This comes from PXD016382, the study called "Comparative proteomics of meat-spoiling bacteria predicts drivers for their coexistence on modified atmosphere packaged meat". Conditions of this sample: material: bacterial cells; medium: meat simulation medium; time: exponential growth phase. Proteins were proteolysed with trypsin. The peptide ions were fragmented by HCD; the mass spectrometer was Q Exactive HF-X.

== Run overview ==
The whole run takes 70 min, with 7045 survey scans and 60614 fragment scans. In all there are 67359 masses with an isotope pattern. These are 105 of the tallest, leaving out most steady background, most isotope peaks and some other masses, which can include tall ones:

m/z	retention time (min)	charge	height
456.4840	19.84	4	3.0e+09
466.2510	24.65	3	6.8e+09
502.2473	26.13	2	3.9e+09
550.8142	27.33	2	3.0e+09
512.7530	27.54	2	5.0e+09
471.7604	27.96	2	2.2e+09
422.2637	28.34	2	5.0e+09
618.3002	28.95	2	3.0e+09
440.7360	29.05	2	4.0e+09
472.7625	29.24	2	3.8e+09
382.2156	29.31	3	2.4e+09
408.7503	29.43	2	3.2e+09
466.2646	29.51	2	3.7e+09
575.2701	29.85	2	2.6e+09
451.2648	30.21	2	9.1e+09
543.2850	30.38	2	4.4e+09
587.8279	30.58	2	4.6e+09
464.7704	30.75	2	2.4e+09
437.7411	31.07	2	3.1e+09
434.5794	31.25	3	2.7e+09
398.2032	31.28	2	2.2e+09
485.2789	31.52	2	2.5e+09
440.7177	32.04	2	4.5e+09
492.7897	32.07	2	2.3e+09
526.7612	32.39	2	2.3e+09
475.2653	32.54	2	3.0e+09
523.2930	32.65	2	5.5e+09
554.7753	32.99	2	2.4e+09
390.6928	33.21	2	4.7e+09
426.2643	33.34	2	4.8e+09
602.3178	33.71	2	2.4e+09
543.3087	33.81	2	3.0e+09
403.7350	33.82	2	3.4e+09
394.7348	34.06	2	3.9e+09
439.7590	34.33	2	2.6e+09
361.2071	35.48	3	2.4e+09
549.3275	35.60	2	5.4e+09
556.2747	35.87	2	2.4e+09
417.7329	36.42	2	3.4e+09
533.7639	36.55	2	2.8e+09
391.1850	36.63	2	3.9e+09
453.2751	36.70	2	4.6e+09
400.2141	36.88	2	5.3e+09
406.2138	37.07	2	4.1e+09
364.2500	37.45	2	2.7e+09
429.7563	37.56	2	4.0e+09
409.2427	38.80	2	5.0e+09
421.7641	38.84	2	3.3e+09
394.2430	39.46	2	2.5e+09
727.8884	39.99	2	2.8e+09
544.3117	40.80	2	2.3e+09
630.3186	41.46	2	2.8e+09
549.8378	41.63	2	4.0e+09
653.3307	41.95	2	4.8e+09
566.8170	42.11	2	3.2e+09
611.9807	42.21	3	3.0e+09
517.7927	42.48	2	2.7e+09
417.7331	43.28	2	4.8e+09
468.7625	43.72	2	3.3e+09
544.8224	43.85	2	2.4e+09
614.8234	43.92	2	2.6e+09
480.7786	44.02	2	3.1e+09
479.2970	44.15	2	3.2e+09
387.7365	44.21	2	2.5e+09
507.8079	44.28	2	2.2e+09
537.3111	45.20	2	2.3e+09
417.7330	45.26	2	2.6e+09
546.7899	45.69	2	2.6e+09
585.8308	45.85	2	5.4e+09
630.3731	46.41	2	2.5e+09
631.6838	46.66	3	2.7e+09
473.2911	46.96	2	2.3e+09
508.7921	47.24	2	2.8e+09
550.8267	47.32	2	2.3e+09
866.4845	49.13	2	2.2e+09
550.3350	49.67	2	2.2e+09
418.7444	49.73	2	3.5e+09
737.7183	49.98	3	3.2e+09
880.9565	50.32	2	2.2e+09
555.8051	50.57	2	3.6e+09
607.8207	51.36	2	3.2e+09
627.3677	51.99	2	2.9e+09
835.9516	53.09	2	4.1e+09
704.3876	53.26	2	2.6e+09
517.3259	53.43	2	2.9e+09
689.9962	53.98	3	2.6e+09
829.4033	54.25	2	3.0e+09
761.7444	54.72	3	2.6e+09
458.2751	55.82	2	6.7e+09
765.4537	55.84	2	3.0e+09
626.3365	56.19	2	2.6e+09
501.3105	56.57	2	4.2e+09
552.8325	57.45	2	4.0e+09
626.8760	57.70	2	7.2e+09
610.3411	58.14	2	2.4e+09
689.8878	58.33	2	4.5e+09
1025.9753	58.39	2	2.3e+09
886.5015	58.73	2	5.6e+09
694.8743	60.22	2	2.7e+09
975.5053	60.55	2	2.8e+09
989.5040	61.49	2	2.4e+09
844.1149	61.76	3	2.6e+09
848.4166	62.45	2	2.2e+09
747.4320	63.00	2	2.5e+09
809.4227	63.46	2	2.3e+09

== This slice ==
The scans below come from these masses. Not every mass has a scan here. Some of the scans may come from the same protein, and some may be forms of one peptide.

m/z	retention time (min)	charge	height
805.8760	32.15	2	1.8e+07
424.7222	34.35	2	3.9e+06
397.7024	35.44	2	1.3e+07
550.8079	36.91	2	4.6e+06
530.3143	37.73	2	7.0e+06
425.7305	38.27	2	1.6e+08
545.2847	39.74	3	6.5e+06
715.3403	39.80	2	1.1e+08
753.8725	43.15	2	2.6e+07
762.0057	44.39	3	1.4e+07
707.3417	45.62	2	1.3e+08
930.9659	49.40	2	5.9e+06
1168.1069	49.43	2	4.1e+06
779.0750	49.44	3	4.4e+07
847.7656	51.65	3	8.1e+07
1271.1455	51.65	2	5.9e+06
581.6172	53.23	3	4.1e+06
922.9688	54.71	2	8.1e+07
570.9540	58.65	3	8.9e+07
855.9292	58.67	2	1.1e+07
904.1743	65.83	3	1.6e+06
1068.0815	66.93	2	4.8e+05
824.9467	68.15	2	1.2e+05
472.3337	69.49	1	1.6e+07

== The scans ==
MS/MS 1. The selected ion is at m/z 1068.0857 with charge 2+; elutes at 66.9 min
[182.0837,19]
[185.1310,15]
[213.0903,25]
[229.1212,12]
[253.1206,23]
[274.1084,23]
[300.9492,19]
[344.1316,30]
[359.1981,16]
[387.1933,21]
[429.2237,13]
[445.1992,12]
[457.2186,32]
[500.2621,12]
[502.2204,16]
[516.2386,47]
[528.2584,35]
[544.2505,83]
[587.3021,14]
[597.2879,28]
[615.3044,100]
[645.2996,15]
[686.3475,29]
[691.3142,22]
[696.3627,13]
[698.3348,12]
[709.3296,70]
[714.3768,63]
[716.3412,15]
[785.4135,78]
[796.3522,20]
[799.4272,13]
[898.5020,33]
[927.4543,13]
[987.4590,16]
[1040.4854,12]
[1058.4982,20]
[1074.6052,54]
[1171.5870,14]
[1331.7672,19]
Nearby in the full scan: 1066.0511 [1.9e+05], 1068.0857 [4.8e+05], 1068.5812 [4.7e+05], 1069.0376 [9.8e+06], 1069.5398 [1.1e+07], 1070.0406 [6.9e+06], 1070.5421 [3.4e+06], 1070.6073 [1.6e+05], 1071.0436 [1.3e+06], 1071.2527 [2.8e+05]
Peak assignments:
m/z 1074.61: y9
m/z 544.25: b5
m/z 691.31: b6 +F
Match: (pyro)-QFDLGFIEKPITNDFIVR (0.60)
Protein: LysR family transcriptional regulator (C122C_1685, A0A9Q3SX79), if the peptide is right

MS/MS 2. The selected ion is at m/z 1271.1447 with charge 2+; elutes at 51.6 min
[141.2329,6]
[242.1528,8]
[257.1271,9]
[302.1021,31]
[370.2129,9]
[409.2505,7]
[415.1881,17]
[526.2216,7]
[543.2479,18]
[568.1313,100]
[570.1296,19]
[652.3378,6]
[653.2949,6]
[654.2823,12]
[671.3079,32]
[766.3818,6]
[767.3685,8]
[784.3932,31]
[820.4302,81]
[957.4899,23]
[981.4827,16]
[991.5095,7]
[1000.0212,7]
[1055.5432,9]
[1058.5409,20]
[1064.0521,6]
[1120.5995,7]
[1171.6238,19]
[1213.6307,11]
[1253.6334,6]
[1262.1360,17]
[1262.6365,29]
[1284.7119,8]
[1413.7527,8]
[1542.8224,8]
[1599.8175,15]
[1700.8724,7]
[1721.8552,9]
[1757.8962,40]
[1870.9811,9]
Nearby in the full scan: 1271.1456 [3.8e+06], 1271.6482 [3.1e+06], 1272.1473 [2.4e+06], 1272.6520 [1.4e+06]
Peak assignments:
m/z 409.25: y3 +YVK
m/z 652.34: y5 +NE
m/z 820.43: y7 +PA
m/z 957.49: y8 +H
m/z 1058.54: y9 +T
m/z 1171.62: y10 +L
m/z 1284.71: y11 +I
m/z 1413.75: y12 +E
m/z 1599.82: y14 +GE
m/z 1700.87: y15 +T
m/z 1757.90: y16 +G
m/z 1870.98: y17 +I
m/z 1000.02: y18^2 +Q
m/z 1064.05: y19^2 +Q
m/z 1120.60: y20^2 +L
m/z 1213.63: y22^2 +GE
m/z 302.10: b3 +DGE
m/z 415.19: b4 +L
m/z 543.25: b5 +Q
m/z 671.31: b6 +Q
m/z 784.39: b7 +I
m/z 1721.86: b16
m/z 991.51: y18-17^2
m/z 1055.54: y19-17^2
m/z 526.22: b5-17
m/z 653.29: b6-18
m/z 654.28: b6-17
m/z 766.38: b7-18
m/z 767.37: b7-17
m/z 981.48: b10-18
m/z 1262.14: prec-18^2
m/z 1262.64: prec-17^2
m/z 242.15: int(LQ)
m/z 257.13: int(QQ)
m/z 370.21: int(LQQ)
Match: DGELQQIGTGEEILTHPANEYVK (0.99)
Protein: Quaternary amine transport ATP-binding protein (C122C_1104, A0A9Q3SZT3)

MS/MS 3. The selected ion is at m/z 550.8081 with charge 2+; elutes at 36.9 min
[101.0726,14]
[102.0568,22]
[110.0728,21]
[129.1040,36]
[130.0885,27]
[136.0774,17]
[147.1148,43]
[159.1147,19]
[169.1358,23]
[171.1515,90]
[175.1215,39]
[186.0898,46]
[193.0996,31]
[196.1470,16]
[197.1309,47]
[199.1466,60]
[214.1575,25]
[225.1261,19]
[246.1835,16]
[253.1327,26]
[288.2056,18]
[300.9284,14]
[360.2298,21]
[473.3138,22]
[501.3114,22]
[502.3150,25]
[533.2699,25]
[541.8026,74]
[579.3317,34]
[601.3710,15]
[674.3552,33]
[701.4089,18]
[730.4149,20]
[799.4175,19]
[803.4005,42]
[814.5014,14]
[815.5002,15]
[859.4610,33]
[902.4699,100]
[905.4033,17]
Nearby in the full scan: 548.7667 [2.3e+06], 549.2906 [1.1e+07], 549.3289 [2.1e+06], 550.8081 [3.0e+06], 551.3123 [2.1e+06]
Peak assignments:
m/z 147.11: y1 +K
m/z 246.18: y2 +V
m/z 360.23: y3 +N
m/z 473.31: y4 +L
m/z 601.37: y5 +Q
m/z 730.41: y6 +E
m/z 859.46: y7 +E
m/z 129.10: y1-18
m/z 130.09: y1-17
m/z 225.13: b2-17
m/z 101.07: a1
m/z 214.16: a2
m/z 541.80: prec-18^2
m/z 102.06: imm(E)
Match: QLEEQLNVK (0.99)
Protein: LysR family transcriptional regulator (C122C_1685, A0A9Q3SX79)

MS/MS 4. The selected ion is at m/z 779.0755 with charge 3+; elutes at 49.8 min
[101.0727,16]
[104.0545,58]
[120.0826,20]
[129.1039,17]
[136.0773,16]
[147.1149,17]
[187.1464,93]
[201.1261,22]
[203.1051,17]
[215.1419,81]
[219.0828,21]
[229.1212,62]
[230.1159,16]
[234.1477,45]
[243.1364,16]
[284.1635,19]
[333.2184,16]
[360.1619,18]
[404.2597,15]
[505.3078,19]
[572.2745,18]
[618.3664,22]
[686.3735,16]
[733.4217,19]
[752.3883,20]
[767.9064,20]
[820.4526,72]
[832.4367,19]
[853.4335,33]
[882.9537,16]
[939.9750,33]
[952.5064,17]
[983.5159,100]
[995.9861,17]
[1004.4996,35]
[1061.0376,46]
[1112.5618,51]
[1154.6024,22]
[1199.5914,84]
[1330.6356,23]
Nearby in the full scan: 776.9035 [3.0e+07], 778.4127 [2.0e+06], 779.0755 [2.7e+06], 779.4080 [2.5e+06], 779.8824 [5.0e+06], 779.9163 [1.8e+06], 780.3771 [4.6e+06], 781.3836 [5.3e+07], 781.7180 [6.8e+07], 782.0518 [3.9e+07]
Peak assignments:
m/z 686.37: y12^2
m/z 767.91: y13^2 +Y
m/z 882.95: y15^2 +TE
m/z 939.98: y16^2 +N
m/z 1004.50: y17^2 +E
m/z 1061.04: y18^2 +L
m/z 215.14: b2 +TL
m/z 995.99: y17-17^2
m/z 187.15: a2
m/z 101.07: imm(Q)
m/z 136.08: imm(Y)
Match: TLLENTEYGLEIQGVNKEER (0.90)
Protein: Quaternary amine transport ATP-binding protein (C122C_1104, A0A9Q3SZT3)
Likely interfering peptide: LDMSEYSDLTAVSK (2+), giving y1 147.11, b2 229.12, y2 234.15, y3 333.22, b3 360.16, y5 505.31, y7 733.42, y8 820.45, y9 983.52, y10 1112.56, y11 1199.59, y12 1330.64

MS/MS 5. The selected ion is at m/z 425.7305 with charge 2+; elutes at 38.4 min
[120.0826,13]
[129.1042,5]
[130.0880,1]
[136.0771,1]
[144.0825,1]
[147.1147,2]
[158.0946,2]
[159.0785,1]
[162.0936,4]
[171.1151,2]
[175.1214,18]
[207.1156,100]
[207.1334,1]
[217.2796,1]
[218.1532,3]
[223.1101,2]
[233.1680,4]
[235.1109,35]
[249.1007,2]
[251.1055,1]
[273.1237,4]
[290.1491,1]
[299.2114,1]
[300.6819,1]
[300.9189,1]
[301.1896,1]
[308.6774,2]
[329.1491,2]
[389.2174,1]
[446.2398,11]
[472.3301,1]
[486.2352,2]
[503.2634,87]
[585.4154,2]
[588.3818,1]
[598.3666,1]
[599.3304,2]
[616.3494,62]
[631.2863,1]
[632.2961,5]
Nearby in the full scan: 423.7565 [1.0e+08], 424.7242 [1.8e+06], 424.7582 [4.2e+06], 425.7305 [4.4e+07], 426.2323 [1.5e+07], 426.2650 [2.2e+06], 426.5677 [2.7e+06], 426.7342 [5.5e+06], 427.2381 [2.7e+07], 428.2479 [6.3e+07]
Peak assignments:
m/z 175.12: y1 +R
m/z 290.15: y2 +D
m/z 389.22: y3 +V
m/z 446.24: y4 +G
m/z 503.26: y5 +G
m/z 616.35: y6 +I
m/z 308.68: y6^2
m/z 235.11: b2 +SF
m/z 158.09: y1-17
m/z 273.12: y2-17
m/z 486.24: y5-17
m/z 207.12: a2
m/z 171.12: int(IG)
m/z 329.15: int(GGVD)
m/z 120.08: imm(F)
Match: SFIGGVDR (0.99)
Protein: Quaternary amine transport ATP-binding protein (C122C_1104, A0A9Q3SZT3)

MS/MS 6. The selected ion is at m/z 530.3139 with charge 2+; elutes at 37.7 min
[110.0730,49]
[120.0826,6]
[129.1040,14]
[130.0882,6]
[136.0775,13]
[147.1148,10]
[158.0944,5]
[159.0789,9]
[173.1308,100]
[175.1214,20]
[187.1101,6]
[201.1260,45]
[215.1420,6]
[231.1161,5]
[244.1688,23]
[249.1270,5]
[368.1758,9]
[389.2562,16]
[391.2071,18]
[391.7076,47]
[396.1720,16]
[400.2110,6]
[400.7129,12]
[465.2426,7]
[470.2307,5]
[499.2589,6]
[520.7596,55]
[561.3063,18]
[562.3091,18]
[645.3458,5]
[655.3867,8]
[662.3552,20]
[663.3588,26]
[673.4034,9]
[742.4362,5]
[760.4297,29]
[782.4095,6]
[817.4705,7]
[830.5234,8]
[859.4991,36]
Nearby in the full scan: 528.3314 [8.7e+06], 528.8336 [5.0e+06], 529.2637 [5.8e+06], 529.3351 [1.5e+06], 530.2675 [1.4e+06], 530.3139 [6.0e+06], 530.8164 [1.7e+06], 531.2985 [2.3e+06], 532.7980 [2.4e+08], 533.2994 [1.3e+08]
Peak assignments:
m/z 147.11: y1 +K
m/z 244.17: y2 +P
m/z 673.40: y6
m/z 760.43: y7 +S
m/z 859.50: y8 +V
m/z 201.13: b2 +SI
m/z 129.10: y1-18
m/z 130.09: y1-17
m/z 655.39: y6-18
m/z 173.13: a2
Match: SIVSSQTLPK (0.80)
Protein: LysR family transcriptional regulator (C122C_1685, A0A9Q3SX79), if the peptide is right

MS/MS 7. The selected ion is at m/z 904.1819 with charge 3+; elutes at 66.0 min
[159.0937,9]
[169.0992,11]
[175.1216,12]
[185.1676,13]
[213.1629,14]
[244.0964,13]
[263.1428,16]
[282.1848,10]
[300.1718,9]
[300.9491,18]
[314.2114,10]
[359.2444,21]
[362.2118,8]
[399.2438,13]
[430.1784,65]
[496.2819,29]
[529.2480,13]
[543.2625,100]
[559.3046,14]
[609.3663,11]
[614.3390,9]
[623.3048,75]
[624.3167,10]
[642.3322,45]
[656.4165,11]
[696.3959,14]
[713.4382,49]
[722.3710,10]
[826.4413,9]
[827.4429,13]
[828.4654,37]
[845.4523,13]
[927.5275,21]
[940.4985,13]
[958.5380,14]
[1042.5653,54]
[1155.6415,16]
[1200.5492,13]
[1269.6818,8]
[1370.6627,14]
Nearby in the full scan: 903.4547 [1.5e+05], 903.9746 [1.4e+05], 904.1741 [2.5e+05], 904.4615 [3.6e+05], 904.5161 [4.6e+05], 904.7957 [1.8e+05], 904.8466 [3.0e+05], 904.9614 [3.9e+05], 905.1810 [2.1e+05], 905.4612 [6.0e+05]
Peak assignments:
m/z 175.12: y1 +R
m/z 359.24: y3 +AL
m/z 656.42: y6 +PTV
m/z 713.44: y7 +G
m/z 828.47: y8 +D
m/z 927.53: y9 +V
m/z 1042.57: y10 +D
m/z 1155.64: y11 +I
m/z 213.16: b2 +VL
m/z 314.21: b3 +T
m/z 845.45: b8
m/z 958.54: b9 +I
m/z 496.28: b5-18
m/z 696.40: b7-18
m/z 827.44: b8-18
m/z 185.17: a2
m/z 169.10: int(PA)
m/z 282.18: int(IPA)
Match: VLTAESIMIPALTTNIDVDGPTVALR (0.90)
Protein: Quaternary amine transport ATP-binding protein (C122C_1104, A0A9Q3SZT3)

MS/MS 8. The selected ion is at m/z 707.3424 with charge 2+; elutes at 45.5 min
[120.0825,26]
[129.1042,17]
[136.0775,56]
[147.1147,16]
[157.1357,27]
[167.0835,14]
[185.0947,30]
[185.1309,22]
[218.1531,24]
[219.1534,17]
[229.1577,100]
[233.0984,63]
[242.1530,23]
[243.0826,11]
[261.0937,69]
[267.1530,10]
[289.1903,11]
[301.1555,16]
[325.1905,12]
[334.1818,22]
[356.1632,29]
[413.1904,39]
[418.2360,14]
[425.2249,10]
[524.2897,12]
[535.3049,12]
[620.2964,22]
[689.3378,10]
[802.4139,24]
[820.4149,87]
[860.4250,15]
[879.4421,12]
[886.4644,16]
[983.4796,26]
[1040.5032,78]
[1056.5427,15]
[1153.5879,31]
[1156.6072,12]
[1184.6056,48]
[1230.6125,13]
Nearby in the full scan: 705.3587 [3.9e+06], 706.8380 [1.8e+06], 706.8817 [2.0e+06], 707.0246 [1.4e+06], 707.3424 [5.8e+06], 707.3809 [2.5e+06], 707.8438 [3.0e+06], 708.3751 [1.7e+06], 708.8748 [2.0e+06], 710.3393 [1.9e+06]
Peak assignments:
m/z 147.11: y1 +K
m/z 218.15: y2 +A
m/z 289.19: y3 +A
m/z 418.24: y4 +E
m/z 620.30: y6 +SD
m/z 820.41: y8 +LS
m/z 983.48: y9 +Y
m/z 1040.50: y10 +G
m/z 1153.59: y11 +L
m/z 261.09: b2 +EM
m/z 129.10: y1-18
m/z 243.08: b2-18
m/z 413.19: b4-18
m/z 689.34: b6-18
m/z 233.10: a2
m/z 334.18: int(LGY)
m/z 136.08: imm(Y)
Match: EMLGYLSSDEAAK (0.99)
Protein: Quaternary amine transport ATP-binding protein (C122C_1104, A0A9Q3SZT3)

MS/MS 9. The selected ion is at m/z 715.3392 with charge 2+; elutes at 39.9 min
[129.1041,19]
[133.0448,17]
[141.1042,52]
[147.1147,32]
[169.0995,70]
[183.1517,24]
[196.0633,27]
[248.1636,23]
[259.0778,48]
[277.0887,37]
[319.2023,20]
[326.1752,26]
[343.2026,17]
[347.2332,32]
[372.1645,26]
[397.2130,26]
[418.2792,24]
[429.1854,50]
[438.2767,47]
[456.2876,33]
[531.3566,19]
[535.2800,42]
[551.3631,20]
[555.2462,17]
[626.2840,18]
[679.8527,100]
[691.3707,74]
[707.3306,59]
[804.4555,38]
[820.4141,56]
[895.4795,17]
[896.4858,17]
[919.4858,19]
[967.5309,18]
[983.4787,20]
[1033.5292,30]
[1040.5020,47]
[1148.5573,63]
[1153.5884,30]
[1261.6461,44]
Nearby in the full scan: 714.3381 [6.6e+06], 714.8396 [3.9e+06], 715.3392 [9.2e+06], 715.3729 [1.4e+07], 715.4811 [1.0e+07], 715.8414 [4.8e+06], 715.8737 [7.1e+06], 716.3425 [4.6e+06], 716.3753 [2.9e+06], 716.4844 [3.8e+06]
Against scan 8, this peptide measures about 15.99 Da heavier. Shared peaks include that scan's y1, y8, y9, y10 and y11. Moved by the same mass: that scan's b2 to 277.09.
Peak assignments:
m/z 147.11: y1 +K
m/z 707.33: y7
m/z 820.41: y8 +L
m/z 983.48: y9 +Y
m/z 1040.50: y10 +G
m/z 1153.59: y11 +L
m/z 277.09: b2 +EM(ox)
m/z 129.10: y1-18
m/z 259.08: b2-18
m/z 326.18: b3-64
m/z 372.16: b3-18
m/z 429.19: b4-18
Match: EM(ox)LGYLSSDEAAK (0.99)
Protein: Quaternary amine transport ATP-binding protein (C122C_1104, A0A9Q3SZT3)
Likely interfering peptide: APLDNDIGVSEATK (2+), giving b2 169.10, y2 248.16, y3 319.20, b4 397.21, y5 535.28, b6 626.28, y7 691.37, y8 804.46, y9 919.49, y10 1033.53, y11 1148.56, y12 1261.65

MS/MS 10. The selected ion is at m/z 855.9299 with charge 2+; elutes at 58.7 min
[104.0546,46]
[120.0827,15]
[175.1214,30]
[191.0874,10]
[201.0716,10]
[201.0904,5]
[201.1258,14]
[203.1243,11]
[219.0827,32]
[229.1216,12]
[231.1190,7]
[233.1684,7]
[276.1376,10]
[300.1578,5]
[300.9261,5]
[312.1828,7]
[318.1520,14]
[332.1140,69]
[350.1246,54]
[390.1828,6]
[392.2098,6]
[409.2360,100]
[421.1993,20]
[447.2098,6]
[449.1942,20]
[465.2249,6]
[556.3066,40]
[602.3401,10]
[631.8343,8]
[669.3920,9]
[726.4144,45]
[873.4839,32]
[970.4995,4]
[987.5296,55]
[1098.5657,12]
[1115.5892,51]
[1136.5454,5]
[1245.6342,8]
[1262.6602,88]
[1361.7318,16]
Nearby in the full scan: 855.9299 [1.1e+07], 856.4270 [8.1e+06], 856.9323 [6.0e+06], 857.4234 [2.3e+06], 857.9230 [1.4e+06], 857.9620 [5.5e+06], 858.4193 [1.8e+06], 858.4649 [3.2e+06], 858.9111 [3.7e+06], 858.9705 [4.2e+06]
Peak assignments:
m/z 175.12: y1 +R
m/z 312.18: y2 +H
m/z 409.24: y3 +P
m/z 556.31: y4 +F
m/z 669.39: y5 +L
m/z 726.41: y6 +G
m/z 873.48: y7 +F
m/z 987.53: y8 +N
m/z 1115.59: y9 +Q
m/z 1262.66: y10 +F
m/z 631.83: y10^2
m/z 1361.73: y11 +V
m/z 219.08: b2 +MS
m/z 350.12: b3 +M
m/z 449.19: b4 +V
m/z 392.21: y3-17
m/z 970.50: y8-17
m/z 1098.57: y9-17
m/z 1245.63: y10-17
m/z 201.07: b2-18
m/z 332.11: b3-18
m/z 191.09: a2
m/z 421.20: a4
m/z 203.12: int(MV-28)
m/z 231.12: int(MV)
m/z 276.14: int(FQ)
m/z 318.15: int(SMV)
m/z 390.18: int(FQN)
m/z 465.22: int(SMVF)
m/z 104.05: imm(M)
m/z 120.08: imm(F)
Match: MSMVFQNFGLFPHR (0.99)
Protein: Quaternary amine transport ATP-binding protein (C122C_1104, A0A9Q3SZT3)

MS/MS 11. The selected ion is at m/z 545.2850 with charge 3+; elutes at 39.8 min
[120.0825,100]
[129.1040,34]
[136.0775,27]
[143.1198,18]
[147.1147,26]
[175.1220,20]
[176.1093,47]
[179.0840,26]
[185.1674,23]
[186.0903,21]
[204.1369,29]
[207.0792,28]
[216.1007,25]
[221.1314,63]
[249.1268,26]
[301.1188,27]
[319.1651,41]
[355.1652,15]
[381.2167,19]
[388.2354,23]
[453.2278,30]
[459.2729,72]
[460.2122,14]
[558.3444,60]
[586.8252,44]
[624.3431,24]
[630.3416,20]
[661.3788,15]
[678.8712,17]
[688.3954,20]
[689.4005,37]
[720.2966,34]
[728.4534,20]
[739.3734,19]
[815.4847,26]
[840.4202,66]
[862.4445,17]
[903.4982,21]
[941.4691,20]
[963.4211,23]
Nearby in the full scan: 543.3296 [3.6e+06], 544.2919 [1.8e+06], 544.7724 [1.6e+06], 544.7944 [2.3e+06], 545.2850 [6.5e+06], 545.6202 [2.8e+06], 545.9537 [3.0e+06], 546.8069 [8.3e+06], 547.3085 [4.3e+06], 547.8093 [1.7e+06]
Peak assignments:
m/z 175.12: y1 +R
m/z 388.24: y3 +VN
m/z 459.27: y4 +A
m/z 558.34: y5 +V
m/z 728.45: y7 +GL
m/z 815.48: y8 +S
m/z 586.83: y11^2 +EEV
m/z 720.30: b6
m/z 963.42: b9 +VSG
Match: KM(ox)ADEEVSGLVAVNR (0.99)
Protein: Quaternary amine transport ATP-binding protein (C122C_1104, A0A9Q3SZT3)
Likely interfering peptide: FTTDSGVFSK (2+), giving y1 147.11, b2 249.13, y3 381.22, y6 624.34, y7 739.37, y8 840.42, y9 941.47

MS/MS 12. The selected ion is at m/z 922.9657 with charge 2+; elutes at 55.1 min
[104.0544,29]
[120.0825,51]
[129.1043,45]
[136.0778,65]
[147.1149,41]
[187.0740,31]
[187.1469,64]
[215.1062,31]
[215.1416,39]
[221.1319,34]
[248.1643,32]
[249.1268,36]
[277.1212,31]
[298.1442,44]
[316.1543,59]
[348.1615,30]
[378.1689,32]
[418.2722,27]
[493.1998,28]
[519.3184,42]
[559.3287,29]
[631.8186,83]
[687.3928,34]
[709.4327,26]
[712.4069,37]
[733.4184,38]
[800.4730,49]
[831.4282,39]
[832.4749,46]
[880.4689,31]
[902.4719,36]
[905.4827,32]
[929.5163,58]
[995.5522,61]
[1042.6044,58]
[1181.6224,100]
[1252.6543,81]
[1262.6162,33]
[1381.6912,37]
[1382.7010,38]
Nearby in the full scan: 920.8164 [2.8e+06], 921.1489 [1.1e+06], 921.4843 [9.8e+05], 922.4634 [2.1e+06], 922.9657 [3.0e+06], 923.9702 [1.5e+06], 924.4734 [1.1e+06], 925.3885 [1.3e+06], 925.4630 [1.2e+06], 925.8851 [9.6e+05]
Peak assignments:
m/z 147.11: y1 +K
m/z 559.33: y5
m/z 687.39: y6 +Q
m/z 800.47: y7 +L
m/z 929.52: y8 +E
m/z 1042.60: y9 +L
m/z 187.07: b2 +GE
m/z 129.10: y1-18
m/z 104.05: imm(M)
Match: GEMQDELLELQANVQK (0.90)
Protein: Quaternary amine transport ATP-binding protein (C122C_1104, A0A9Q3SZT3)
Likely interfering peptide: VDTFEAGEYVDVTGITK (2+), giving b2 215.11, y2 248.16, b3 316.15, y4 418.27, y5 519.32, y7 733.42, y9 995.55, y11 1181.62, y12 1252.65

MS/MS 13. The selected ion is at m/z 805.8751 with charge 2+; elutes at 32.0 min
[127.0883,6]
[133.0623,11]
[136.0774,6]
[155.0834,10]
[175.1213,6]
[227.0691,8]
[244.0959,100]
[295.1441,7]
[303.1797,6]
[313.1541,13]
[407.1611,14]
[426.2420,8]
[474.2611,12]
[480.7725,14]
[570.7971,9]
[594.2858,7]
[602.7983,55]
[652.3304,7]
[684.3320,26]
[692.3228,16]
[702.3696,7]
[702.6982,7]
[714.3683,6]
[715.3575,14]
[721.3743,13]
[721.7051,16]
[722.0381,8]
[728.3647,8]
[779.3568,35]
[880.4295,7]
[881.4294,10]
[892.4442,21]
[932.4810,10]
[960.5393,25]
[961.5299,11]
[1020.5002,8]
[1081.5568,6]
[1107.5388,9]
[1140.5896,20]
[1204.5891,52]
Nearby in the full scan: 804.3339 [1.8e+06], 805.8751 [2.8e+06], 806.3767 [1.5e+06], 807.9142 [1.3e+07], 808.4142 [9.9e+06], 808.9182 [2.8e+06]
Peak assignments:
m/z 175.12: y1 +R
m/z 303.18: y2 +Q
m/z 692.32: y6
m/z 779.36: y7 +S
m/z 892.44: y8 +L
m/z 1020.50: y9 +Q
m/z 1107.54: y10 +S
m/z 1204.59: y11 +P
m/z 602.80: y11^2
m/z 684.33: y12^2 +Y
m/z 244.10: b2 +DQ
m/z 407.16: b3 +Y
m/z 715.36: y7-64
m/z 1140.59: y11-64
m/z 570.80: y11-64^2
m/z 594.29: y11-17^2
m/z 652.33: y12-64^2
m/z 227.07: b2-17
m/z 295.14: int(PSQ-18)
m/z 313.15: int(PSQ)
m/z 426.24: int(PSQL)
m/z 136.08: imm(Y)
Match: DQYPSQLSGGM(ox)QQR (0.99)
Protein: Quaternary amine transport ATP-binding protein (C122C_1104, A0A9Q3SZT3)

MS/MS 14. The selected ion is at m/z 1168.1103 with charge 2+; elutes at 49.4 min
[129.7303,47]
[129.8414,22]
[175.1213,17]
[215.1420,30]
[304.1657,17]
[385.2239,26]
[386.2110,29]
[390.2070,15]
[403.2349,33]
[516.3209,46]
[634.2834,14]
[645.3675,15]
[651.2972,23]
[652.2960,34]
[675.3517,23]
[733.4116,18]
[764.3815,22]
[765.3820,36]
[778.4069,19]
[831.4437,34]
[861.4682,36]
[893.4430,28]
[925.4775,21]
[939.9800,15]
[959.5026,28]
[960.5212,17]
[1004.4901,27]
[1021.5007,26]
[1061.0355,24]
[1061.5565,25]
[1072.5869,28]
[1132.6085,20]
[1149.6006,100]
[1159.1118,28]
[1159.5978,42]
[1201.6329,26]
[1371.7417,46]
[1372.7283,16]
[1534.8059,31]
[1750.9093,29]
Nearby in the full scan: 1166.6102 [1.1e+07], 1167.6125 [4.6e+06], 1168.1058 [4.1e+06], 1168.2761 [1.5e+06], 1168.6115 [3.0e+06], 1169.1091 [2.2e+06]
The same neutral mass as scan 4, at another charge and at about the same time. Recurring here: scan 4's b2, y16^2, y17^2 and y18^2.
Peak assignments:
m/z 175.12: y1 +R
m/z 304.17: y2 +E
m/z 675.35: y5 +NKE
m/z 831.44: y7 +GV
m/z 959.50: y8 +Q
m/z 1072.59: y9 +I
m/z 1201.63: y10 +E
m/z 1371.74: y12 +GL
m/z 1534.81: y13 +Y
m/z 939.98: y16^2 +NTE
m/z 1004.49: y17^2 +E
m/z 1061.04: y18^2 +L
m/z 215.14: b2 +TL
m/z 1021.50: b9
m/z 1159.11: prec-18^2
m/z 1159.60: prec-17^2
Match: TLLENTEYGLEIQGVNKEER (0.99)
Protein: Quaternary amine transport ATP-binding protein (C122C_1104, A0A9Q3SZT3)

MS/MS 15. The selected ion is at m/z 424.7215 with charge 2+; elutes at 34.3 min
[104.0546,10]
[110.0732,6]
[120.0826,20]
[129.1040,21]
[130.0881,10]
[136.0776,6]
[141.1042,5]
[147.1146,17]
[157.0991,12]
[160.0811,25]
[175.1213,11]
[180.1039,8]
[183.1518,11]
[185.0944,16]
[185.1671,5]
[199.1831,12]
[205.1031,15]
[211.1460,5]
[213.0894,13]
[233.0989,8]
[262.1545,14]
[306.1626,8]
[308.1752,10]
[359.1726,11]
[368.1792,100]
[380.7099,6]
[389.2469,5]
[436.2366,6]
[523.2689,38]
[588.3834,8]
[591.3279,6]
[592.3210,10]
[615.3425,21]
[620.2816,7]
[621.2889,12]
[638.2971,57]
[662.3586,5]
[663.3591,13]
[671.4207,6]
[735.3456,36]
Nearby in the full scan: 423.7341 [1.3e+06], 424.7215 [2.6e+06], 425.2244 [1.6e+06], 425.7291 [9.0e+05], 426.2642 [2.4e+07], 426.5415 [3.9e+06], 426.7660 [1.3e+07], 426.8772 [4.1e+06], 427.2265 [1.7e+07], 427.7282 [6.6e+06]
Peak assignments:
m/z 175.12: y1 +R
m/z 436.24: y3 +FN
m/z 523.27: y4 +S
m/z 638.30: y5 +D
m/z 735.35: y6 +P
m/z 368.18: y6^2
m/z 211.15: b2 +LP
m/z 620.28: y5-18
m/z 359.17: y6-18^2
m/z 183.15: a2
m/z 185.09: int(PD-28)
m/z 213.09: int(PD)
m/z 120.08: imm(F)
Match: LPDSFNR (0.99)
Protein: LysR family transcriptional regulator (C122C_1685, A0A9Q3SX79)

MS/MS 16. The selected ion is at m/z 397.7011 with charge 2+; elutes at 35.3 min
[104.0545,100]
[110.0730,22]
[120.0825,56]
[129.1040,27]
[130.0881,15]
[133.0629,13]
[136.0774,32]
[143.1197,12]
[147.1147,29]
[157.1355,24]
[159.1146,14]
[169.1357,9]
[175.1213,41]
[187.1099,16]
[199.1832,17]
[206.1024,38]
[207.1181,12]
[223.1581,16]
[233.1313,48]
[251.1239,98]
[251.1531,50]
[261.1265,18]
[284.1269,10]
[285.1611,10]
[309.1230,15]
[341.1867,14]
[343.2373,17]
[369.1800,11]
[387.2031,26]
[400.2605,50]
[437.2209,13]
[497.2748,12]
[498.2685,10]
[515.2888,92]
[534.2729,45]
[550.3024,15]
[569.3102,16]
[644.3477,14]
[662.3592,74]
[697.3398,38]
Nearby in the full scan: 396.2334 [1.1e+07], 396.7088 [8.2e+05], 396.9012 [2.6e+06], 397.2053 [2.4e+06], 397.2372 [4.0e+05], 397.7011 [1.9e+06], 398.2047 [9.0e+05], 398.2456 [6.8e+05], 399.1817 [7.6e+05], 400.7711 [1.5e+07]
Peak assignments: no ion series assigned
Match: unassigned

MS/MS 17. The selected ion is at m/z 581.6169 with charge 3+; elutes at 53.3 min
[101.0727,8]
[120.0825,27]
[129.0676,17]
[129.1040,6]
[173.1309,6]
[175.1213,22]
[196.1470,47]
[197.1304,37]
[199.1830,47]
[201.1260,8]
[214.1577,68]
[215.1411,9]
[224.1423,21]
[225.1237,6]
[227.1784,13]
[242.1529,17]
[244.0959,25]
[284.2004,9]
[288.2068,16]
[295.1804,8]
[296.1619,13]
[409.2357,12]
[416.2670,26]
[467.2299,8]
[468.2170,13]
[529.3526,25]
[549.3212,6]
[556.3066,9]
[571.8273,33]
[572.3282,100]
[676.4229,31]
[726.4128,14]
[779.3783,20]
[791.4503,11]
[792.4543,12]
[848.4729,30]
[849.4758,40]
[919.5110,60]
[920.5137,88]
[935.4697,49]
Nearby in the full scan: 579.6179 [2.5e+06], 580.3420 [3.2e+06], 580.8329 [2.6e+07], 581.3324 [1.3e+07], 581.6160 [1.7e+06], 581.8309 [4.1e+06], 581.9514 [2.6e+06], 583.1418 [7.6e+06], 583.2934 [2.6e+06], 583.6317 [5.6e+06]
Compared with scan 10, this peptide measures about 31.98 Da heavier. Shared peaks include scan 10's y1, y3, y4 and y6.
Peak assignments:
m/z 175.12: y1 +R
m/z 409.24: y3 +PH
m/z 556.31: y4 +F
m/z 726.41: y6 +GL
m/z 120.08: imm(F)
Match: M(ox)SM(ox)VFQNFGLFPHR (0.90)
Protein: Quaternary amine transport ATP-binding protein (C122C_1104, A0A9Q3SZT3)

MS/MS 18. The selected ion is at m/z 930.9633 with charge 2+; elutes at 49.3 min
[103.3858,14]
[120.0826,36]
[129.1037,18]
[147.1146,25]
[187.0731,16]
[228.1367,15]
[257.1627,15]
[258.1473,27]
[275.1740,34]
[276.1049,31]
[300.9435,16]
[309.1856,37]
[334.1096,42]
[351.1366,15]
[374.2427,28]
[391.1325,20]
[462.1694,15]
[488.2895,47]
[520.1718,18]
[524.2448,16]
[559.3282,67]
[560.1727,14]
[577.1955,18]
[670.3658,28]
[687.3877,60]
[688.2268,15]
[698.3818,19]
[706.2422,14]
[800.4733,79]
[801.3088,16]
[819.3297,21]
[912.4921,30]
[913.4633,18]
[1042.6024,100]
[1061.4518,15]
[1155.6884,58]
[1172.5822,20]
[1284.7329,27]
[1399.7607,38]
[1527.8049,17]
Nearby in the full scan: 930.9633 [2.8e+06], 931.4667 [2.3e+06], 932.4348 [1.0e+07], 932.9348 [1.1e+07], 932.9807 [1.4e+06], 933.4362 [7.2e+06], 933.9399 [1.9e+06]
Relative to scan 12, this peptide measures about 16.00 Da heavier. Shared peaks include that scan's b2, y1, y5, y6, y7 and y9.
Peak assignments:
m/z 147.11: y1 +K
m/z 275.17: y2 +Q
m/z 374.24: y3 +V
m/z 488.29: y4 +N
m/z 559.33: y5 +A
m/z 687.39: y6 +Q
m/z 800.47: y7 +L
m/z 1042.60: y9 +LE
m/z 1155.69: y10 +L
m/z 1284.73: y11 +E
m/z 1399.76: y12 +D
m/z 1527.80: y13 +Q
m/z 187.07: b2 +GE
m/z 334.11: b3 +M(ox)
m/z 462.17: b4 +Q
m/z 577.20: b5 +D
m/z 706.24: b6 +E
m/z 819.33: b7 +L
m/z 1061.45: b9 +LE
m/z 129.10: y1-18
m/z 257.16: y2-18
m/z 258.15: y2-17
m/z 670.37: y6-17
m/z 912.49: y8-17
m/z 560.17: b5-17
m/z 688.23: b6-18
m/z 801.31: b7-18
m/z 228.14: int(VQ)
m/z 276.10: int(M(ox)Q)
m/z 391.13: int(M(ox)QD)
Match: GEM(ox)QDELLELQANVQK (0.99)
Protein: Quaternary amine transport ATP-binding protein (C122C_1104, A0A9Q3SZT3)

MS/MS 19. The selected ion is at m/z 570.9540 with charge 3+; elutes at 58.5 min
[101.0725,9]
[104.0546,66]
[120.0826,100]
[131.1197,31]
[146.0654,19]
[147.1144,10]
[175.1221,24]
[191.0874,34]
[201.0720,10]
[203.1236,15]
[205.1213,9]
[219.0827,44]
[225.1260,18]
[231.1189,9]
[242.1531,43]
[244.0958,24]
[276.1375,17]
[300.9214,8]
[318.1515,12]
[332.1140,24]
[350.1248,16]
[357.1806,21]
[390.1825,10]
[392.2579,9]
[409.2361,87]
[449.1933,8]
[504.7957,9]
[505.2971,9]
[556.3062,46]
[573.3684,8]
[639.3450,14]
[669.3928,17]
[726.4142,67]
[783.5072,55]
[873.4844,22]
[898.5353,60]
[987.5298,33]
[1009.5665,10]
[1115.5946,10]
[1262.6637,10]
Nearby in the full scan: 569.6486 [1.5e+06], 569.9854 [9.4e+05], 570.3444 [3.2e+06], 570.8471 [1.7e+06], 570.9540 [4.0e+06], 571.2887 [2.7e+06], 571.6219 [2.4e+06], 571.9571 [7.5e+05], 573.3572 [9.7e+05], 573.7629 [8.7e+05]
The same neutral mass as scan 10, at another charge and at about the same time. Shared peaks include that scan's y3, y4, y5, y6, y7, y8, y9 and y10.
Peak assignments:
m/z 175.12: y1 +R
m/z 409.24: y3 +PH
m/z 205.12: y3^2
m/z 556.31: y4 +F
m/z 669.39: y5 +L
m/z 726.41: y6 +G
m/z 873.48: y7 +F
m/z 987.53: y8 +N
m/z 1115.59: y9 +Q
m/z 1262.66: y10 +F
m/z 219.08: b2 +MS
m/z 350.12: b3 +M
m/z 449.19: b4 +V
m/z 201.07: b2-18
m/z 332.11: b3-18
m/z 191.09: a2
m/z 203.12: int(MV-28)
m/z 231.12: int(MV)
m/z 276.14: int(FQ)
m/z 318.15: int(SMV)
m/z 390.18: int(FQN)
m/z 101.07: imm(Q)
m/z 104.05: imm(M)
m/z 120.08: imm(F)
Match: MSMVFQNFGLFPHR (0.99)
Protein: Quaternary amine transport ATP-binding protein (C122C_1104, A0A9Q3SZT3)
Likely interfering peptide: IQDPLAELIK (2+), giving y1 147.11, b2 242.15, b3 357.18, y5 573.37, y7 783.51, y8 898.54

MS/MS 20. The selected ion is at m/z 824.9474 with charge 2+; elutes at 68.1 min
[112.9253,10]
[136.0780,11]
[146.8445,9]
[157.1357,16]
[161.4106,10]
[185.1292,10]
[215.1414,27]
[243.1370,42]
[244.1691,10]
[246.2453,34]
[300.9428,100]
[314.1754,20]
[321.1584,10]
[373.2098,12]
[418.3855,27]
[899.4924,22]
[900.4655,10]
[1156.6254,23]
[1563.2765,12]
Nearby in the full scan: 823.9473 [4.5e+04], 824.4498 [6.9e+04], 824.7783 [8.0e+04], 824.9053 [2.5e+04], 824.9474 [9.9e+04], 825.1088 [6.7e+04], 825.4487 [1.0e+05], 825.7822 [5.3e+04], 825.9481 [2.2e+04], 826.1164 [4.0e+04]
Peak assignments: no ion series assigned
Match: unassigned

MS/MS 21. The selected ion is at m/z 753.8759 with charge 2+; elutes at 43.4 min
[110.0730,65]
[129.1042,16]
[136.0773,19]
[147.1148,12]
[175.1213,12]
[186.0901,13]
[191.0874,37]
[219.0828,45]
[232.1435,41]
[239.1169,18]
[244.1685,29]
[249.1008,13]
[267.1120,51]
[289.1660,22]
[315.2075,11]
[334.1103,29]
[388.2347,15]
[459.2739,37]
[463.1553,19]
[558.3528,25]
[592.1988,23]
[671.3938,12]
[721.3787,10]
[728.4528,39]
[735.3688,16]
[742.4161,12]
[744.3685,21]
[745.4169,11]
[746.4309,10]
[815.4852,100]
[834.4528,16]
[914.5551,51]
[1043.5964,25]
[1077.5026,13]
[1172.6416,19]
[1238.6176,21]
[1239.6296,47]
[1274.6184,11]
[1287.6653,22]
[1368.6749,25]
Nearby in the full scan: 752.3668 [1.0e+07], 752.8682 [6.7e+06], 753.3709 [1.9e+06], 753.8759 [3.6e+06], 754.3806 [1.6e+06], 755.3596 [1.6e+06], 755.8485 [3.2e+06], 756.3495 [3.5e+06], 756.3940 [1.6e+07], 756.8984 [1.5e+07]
Peak assignments:
m/z 175.12: y1 +R
m/z 289.17: y2 +N
m/z 388.23: y3 +V
m/z 459.27: y4 +A
m/z 728.45: y7 +GLV
m/z 815.49: y8 +S
m/z 914.56: y9 +V
m/z 1043.60: y10 +E
m/z 1172.64: y11 +E
m/z 1287.67: y12 +D
m/z 219.08: b2 +M(ox)A
m/z 334.11: b3 +D
m/z 463.16: b4 +E
m/z 592.20: b5 +E
m/z 191.09: a2
m/z 721.38: prec-64^2
m/z 744.37: prec-18^2
Match: M(ox)ADEEVSGLVAVNR isolated at M+1 (0.99)
Protein: Quaternary amine transport ATP-binding protein (C122C_1104, A0A9Q3SZT3)

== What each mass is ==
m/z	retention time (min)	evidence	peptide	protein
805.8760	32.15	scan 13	DQYPSQLSGGM(ox)QQR	Quaternary amine transport ATP-binding protein (A0A9Q3SZT3)
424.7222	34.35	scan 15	LPDSFNR	LysR family transcriptional regulator (A0A9Q3SX79)
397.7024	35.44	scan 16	unlabelled	-
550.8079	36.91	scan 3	QLEEQLNVK	LysR family transcriptional regulator (A0A9Q3SX79)
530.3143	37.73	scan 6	SIVSSQTLPK (uncertain)	LysR family transcriptional regulator (A0A9Q3SX79), if the peptide is right
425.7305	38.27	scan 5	SFIGGVDR	Quaternary amine transport ATP-binding protein (A0A9Q3SZT3)
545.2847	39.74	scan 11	KM(ox)ADEEVSGLVAVNR	Quaternary amine transport ATP-binding protein (A0A9Q3SZT3)
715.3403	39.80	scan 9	EM(ox)LGYLSSDEAAK	Quaternary amine transport ATP-binding protein (A0A9Q3SZT3)
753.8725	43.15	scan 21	M(ox)ADEEVSGLVAVNR isolated at M+1	Quaternary amine transport ATP-binding protein (A0A9Q3SZT3)
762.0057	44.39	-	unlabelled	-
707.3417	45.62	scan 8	EMLGYLSSDEAAK	Quaternary amine transport ATP-binding protein (A0A9Q3SZT3)
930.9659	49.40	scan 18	GEM(ox)QDELLELQANVQK	Quaternary amine transport ATP-binding protein (A0A9Q3SZT3)
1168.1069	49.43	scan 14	TLLENTEYGLEIQGVNKEER	Quaternary amine transport ATP-binding protein (A0A9Q3SZT3)
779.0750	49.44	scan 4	TLLENTEYGLEIQGVNKEER	Quaternary amine transport ATP-binding protein (A0A9Q3SZT3)
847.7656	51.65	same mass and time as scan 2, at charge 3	DGELQQIGTGEEILTHPANEYVK	Quaternary amine transport ATP-binding protein (A0A9Q3SZT3)
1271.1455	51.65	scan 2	DGELQQIGTGEEILTHPANEYVK	Quaternary amine transport ATP-binding protein (A0A9Q3SZT3)
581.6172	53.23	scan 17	M(ox)SM(ox)VFQNFGLFPHR	Quaternary amine transport ATP-binding protein (A0A9Q3SZT3)
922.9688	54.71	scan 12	GEMQDELLELQANVQK	Quaternary amine transport ATP-binding protein (A0A9Q3SZT3)
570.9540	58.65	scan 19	MSMVFQNFGLFPHR	Quaternary amine transport ATP-binding protein (A0A9Q3SZT3)
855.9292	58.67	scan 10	MSMVFQNFGLFPHR	Quaternary amine transport ATP-binding protein (A0A9Q3SZT3)
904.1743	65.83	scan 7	VLTAESIMIPALTTNIDVDGPTVALR	Quaternary amine transport ATP-binding protein (A0A9Q3SZT3)
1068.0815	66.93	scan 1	(pyro)-QFDLGFIEKPITNDFIVR (uncertain)	LysR family transcriptional regulator (A0A9Q3SX79), if the peptide is right
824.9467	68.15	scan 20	unlabelled	-
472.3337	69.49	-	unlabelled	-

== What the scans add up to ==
- Scans 2, 4, 5, 7, 8, 9, 10, 11, 12, 13, 14, 17, 18, 19 and 21: 10 peptides of Quaternary amine transport ATP-binding protein (C122C_1104, A0A9Q3SZT3). These scans cover residues 107-140, 158-171, 200-215, 239-269, 272-312 and 315-327 of its 397 residues.
- Scans 3 and 15: 2 peptides of LysR family transcriptional regulator (C122C_1685, A0A9Q3SX79). These scans cover residues 37-45 and 240-246 of its 276 residues. Scans 1 and 6 may belong here too.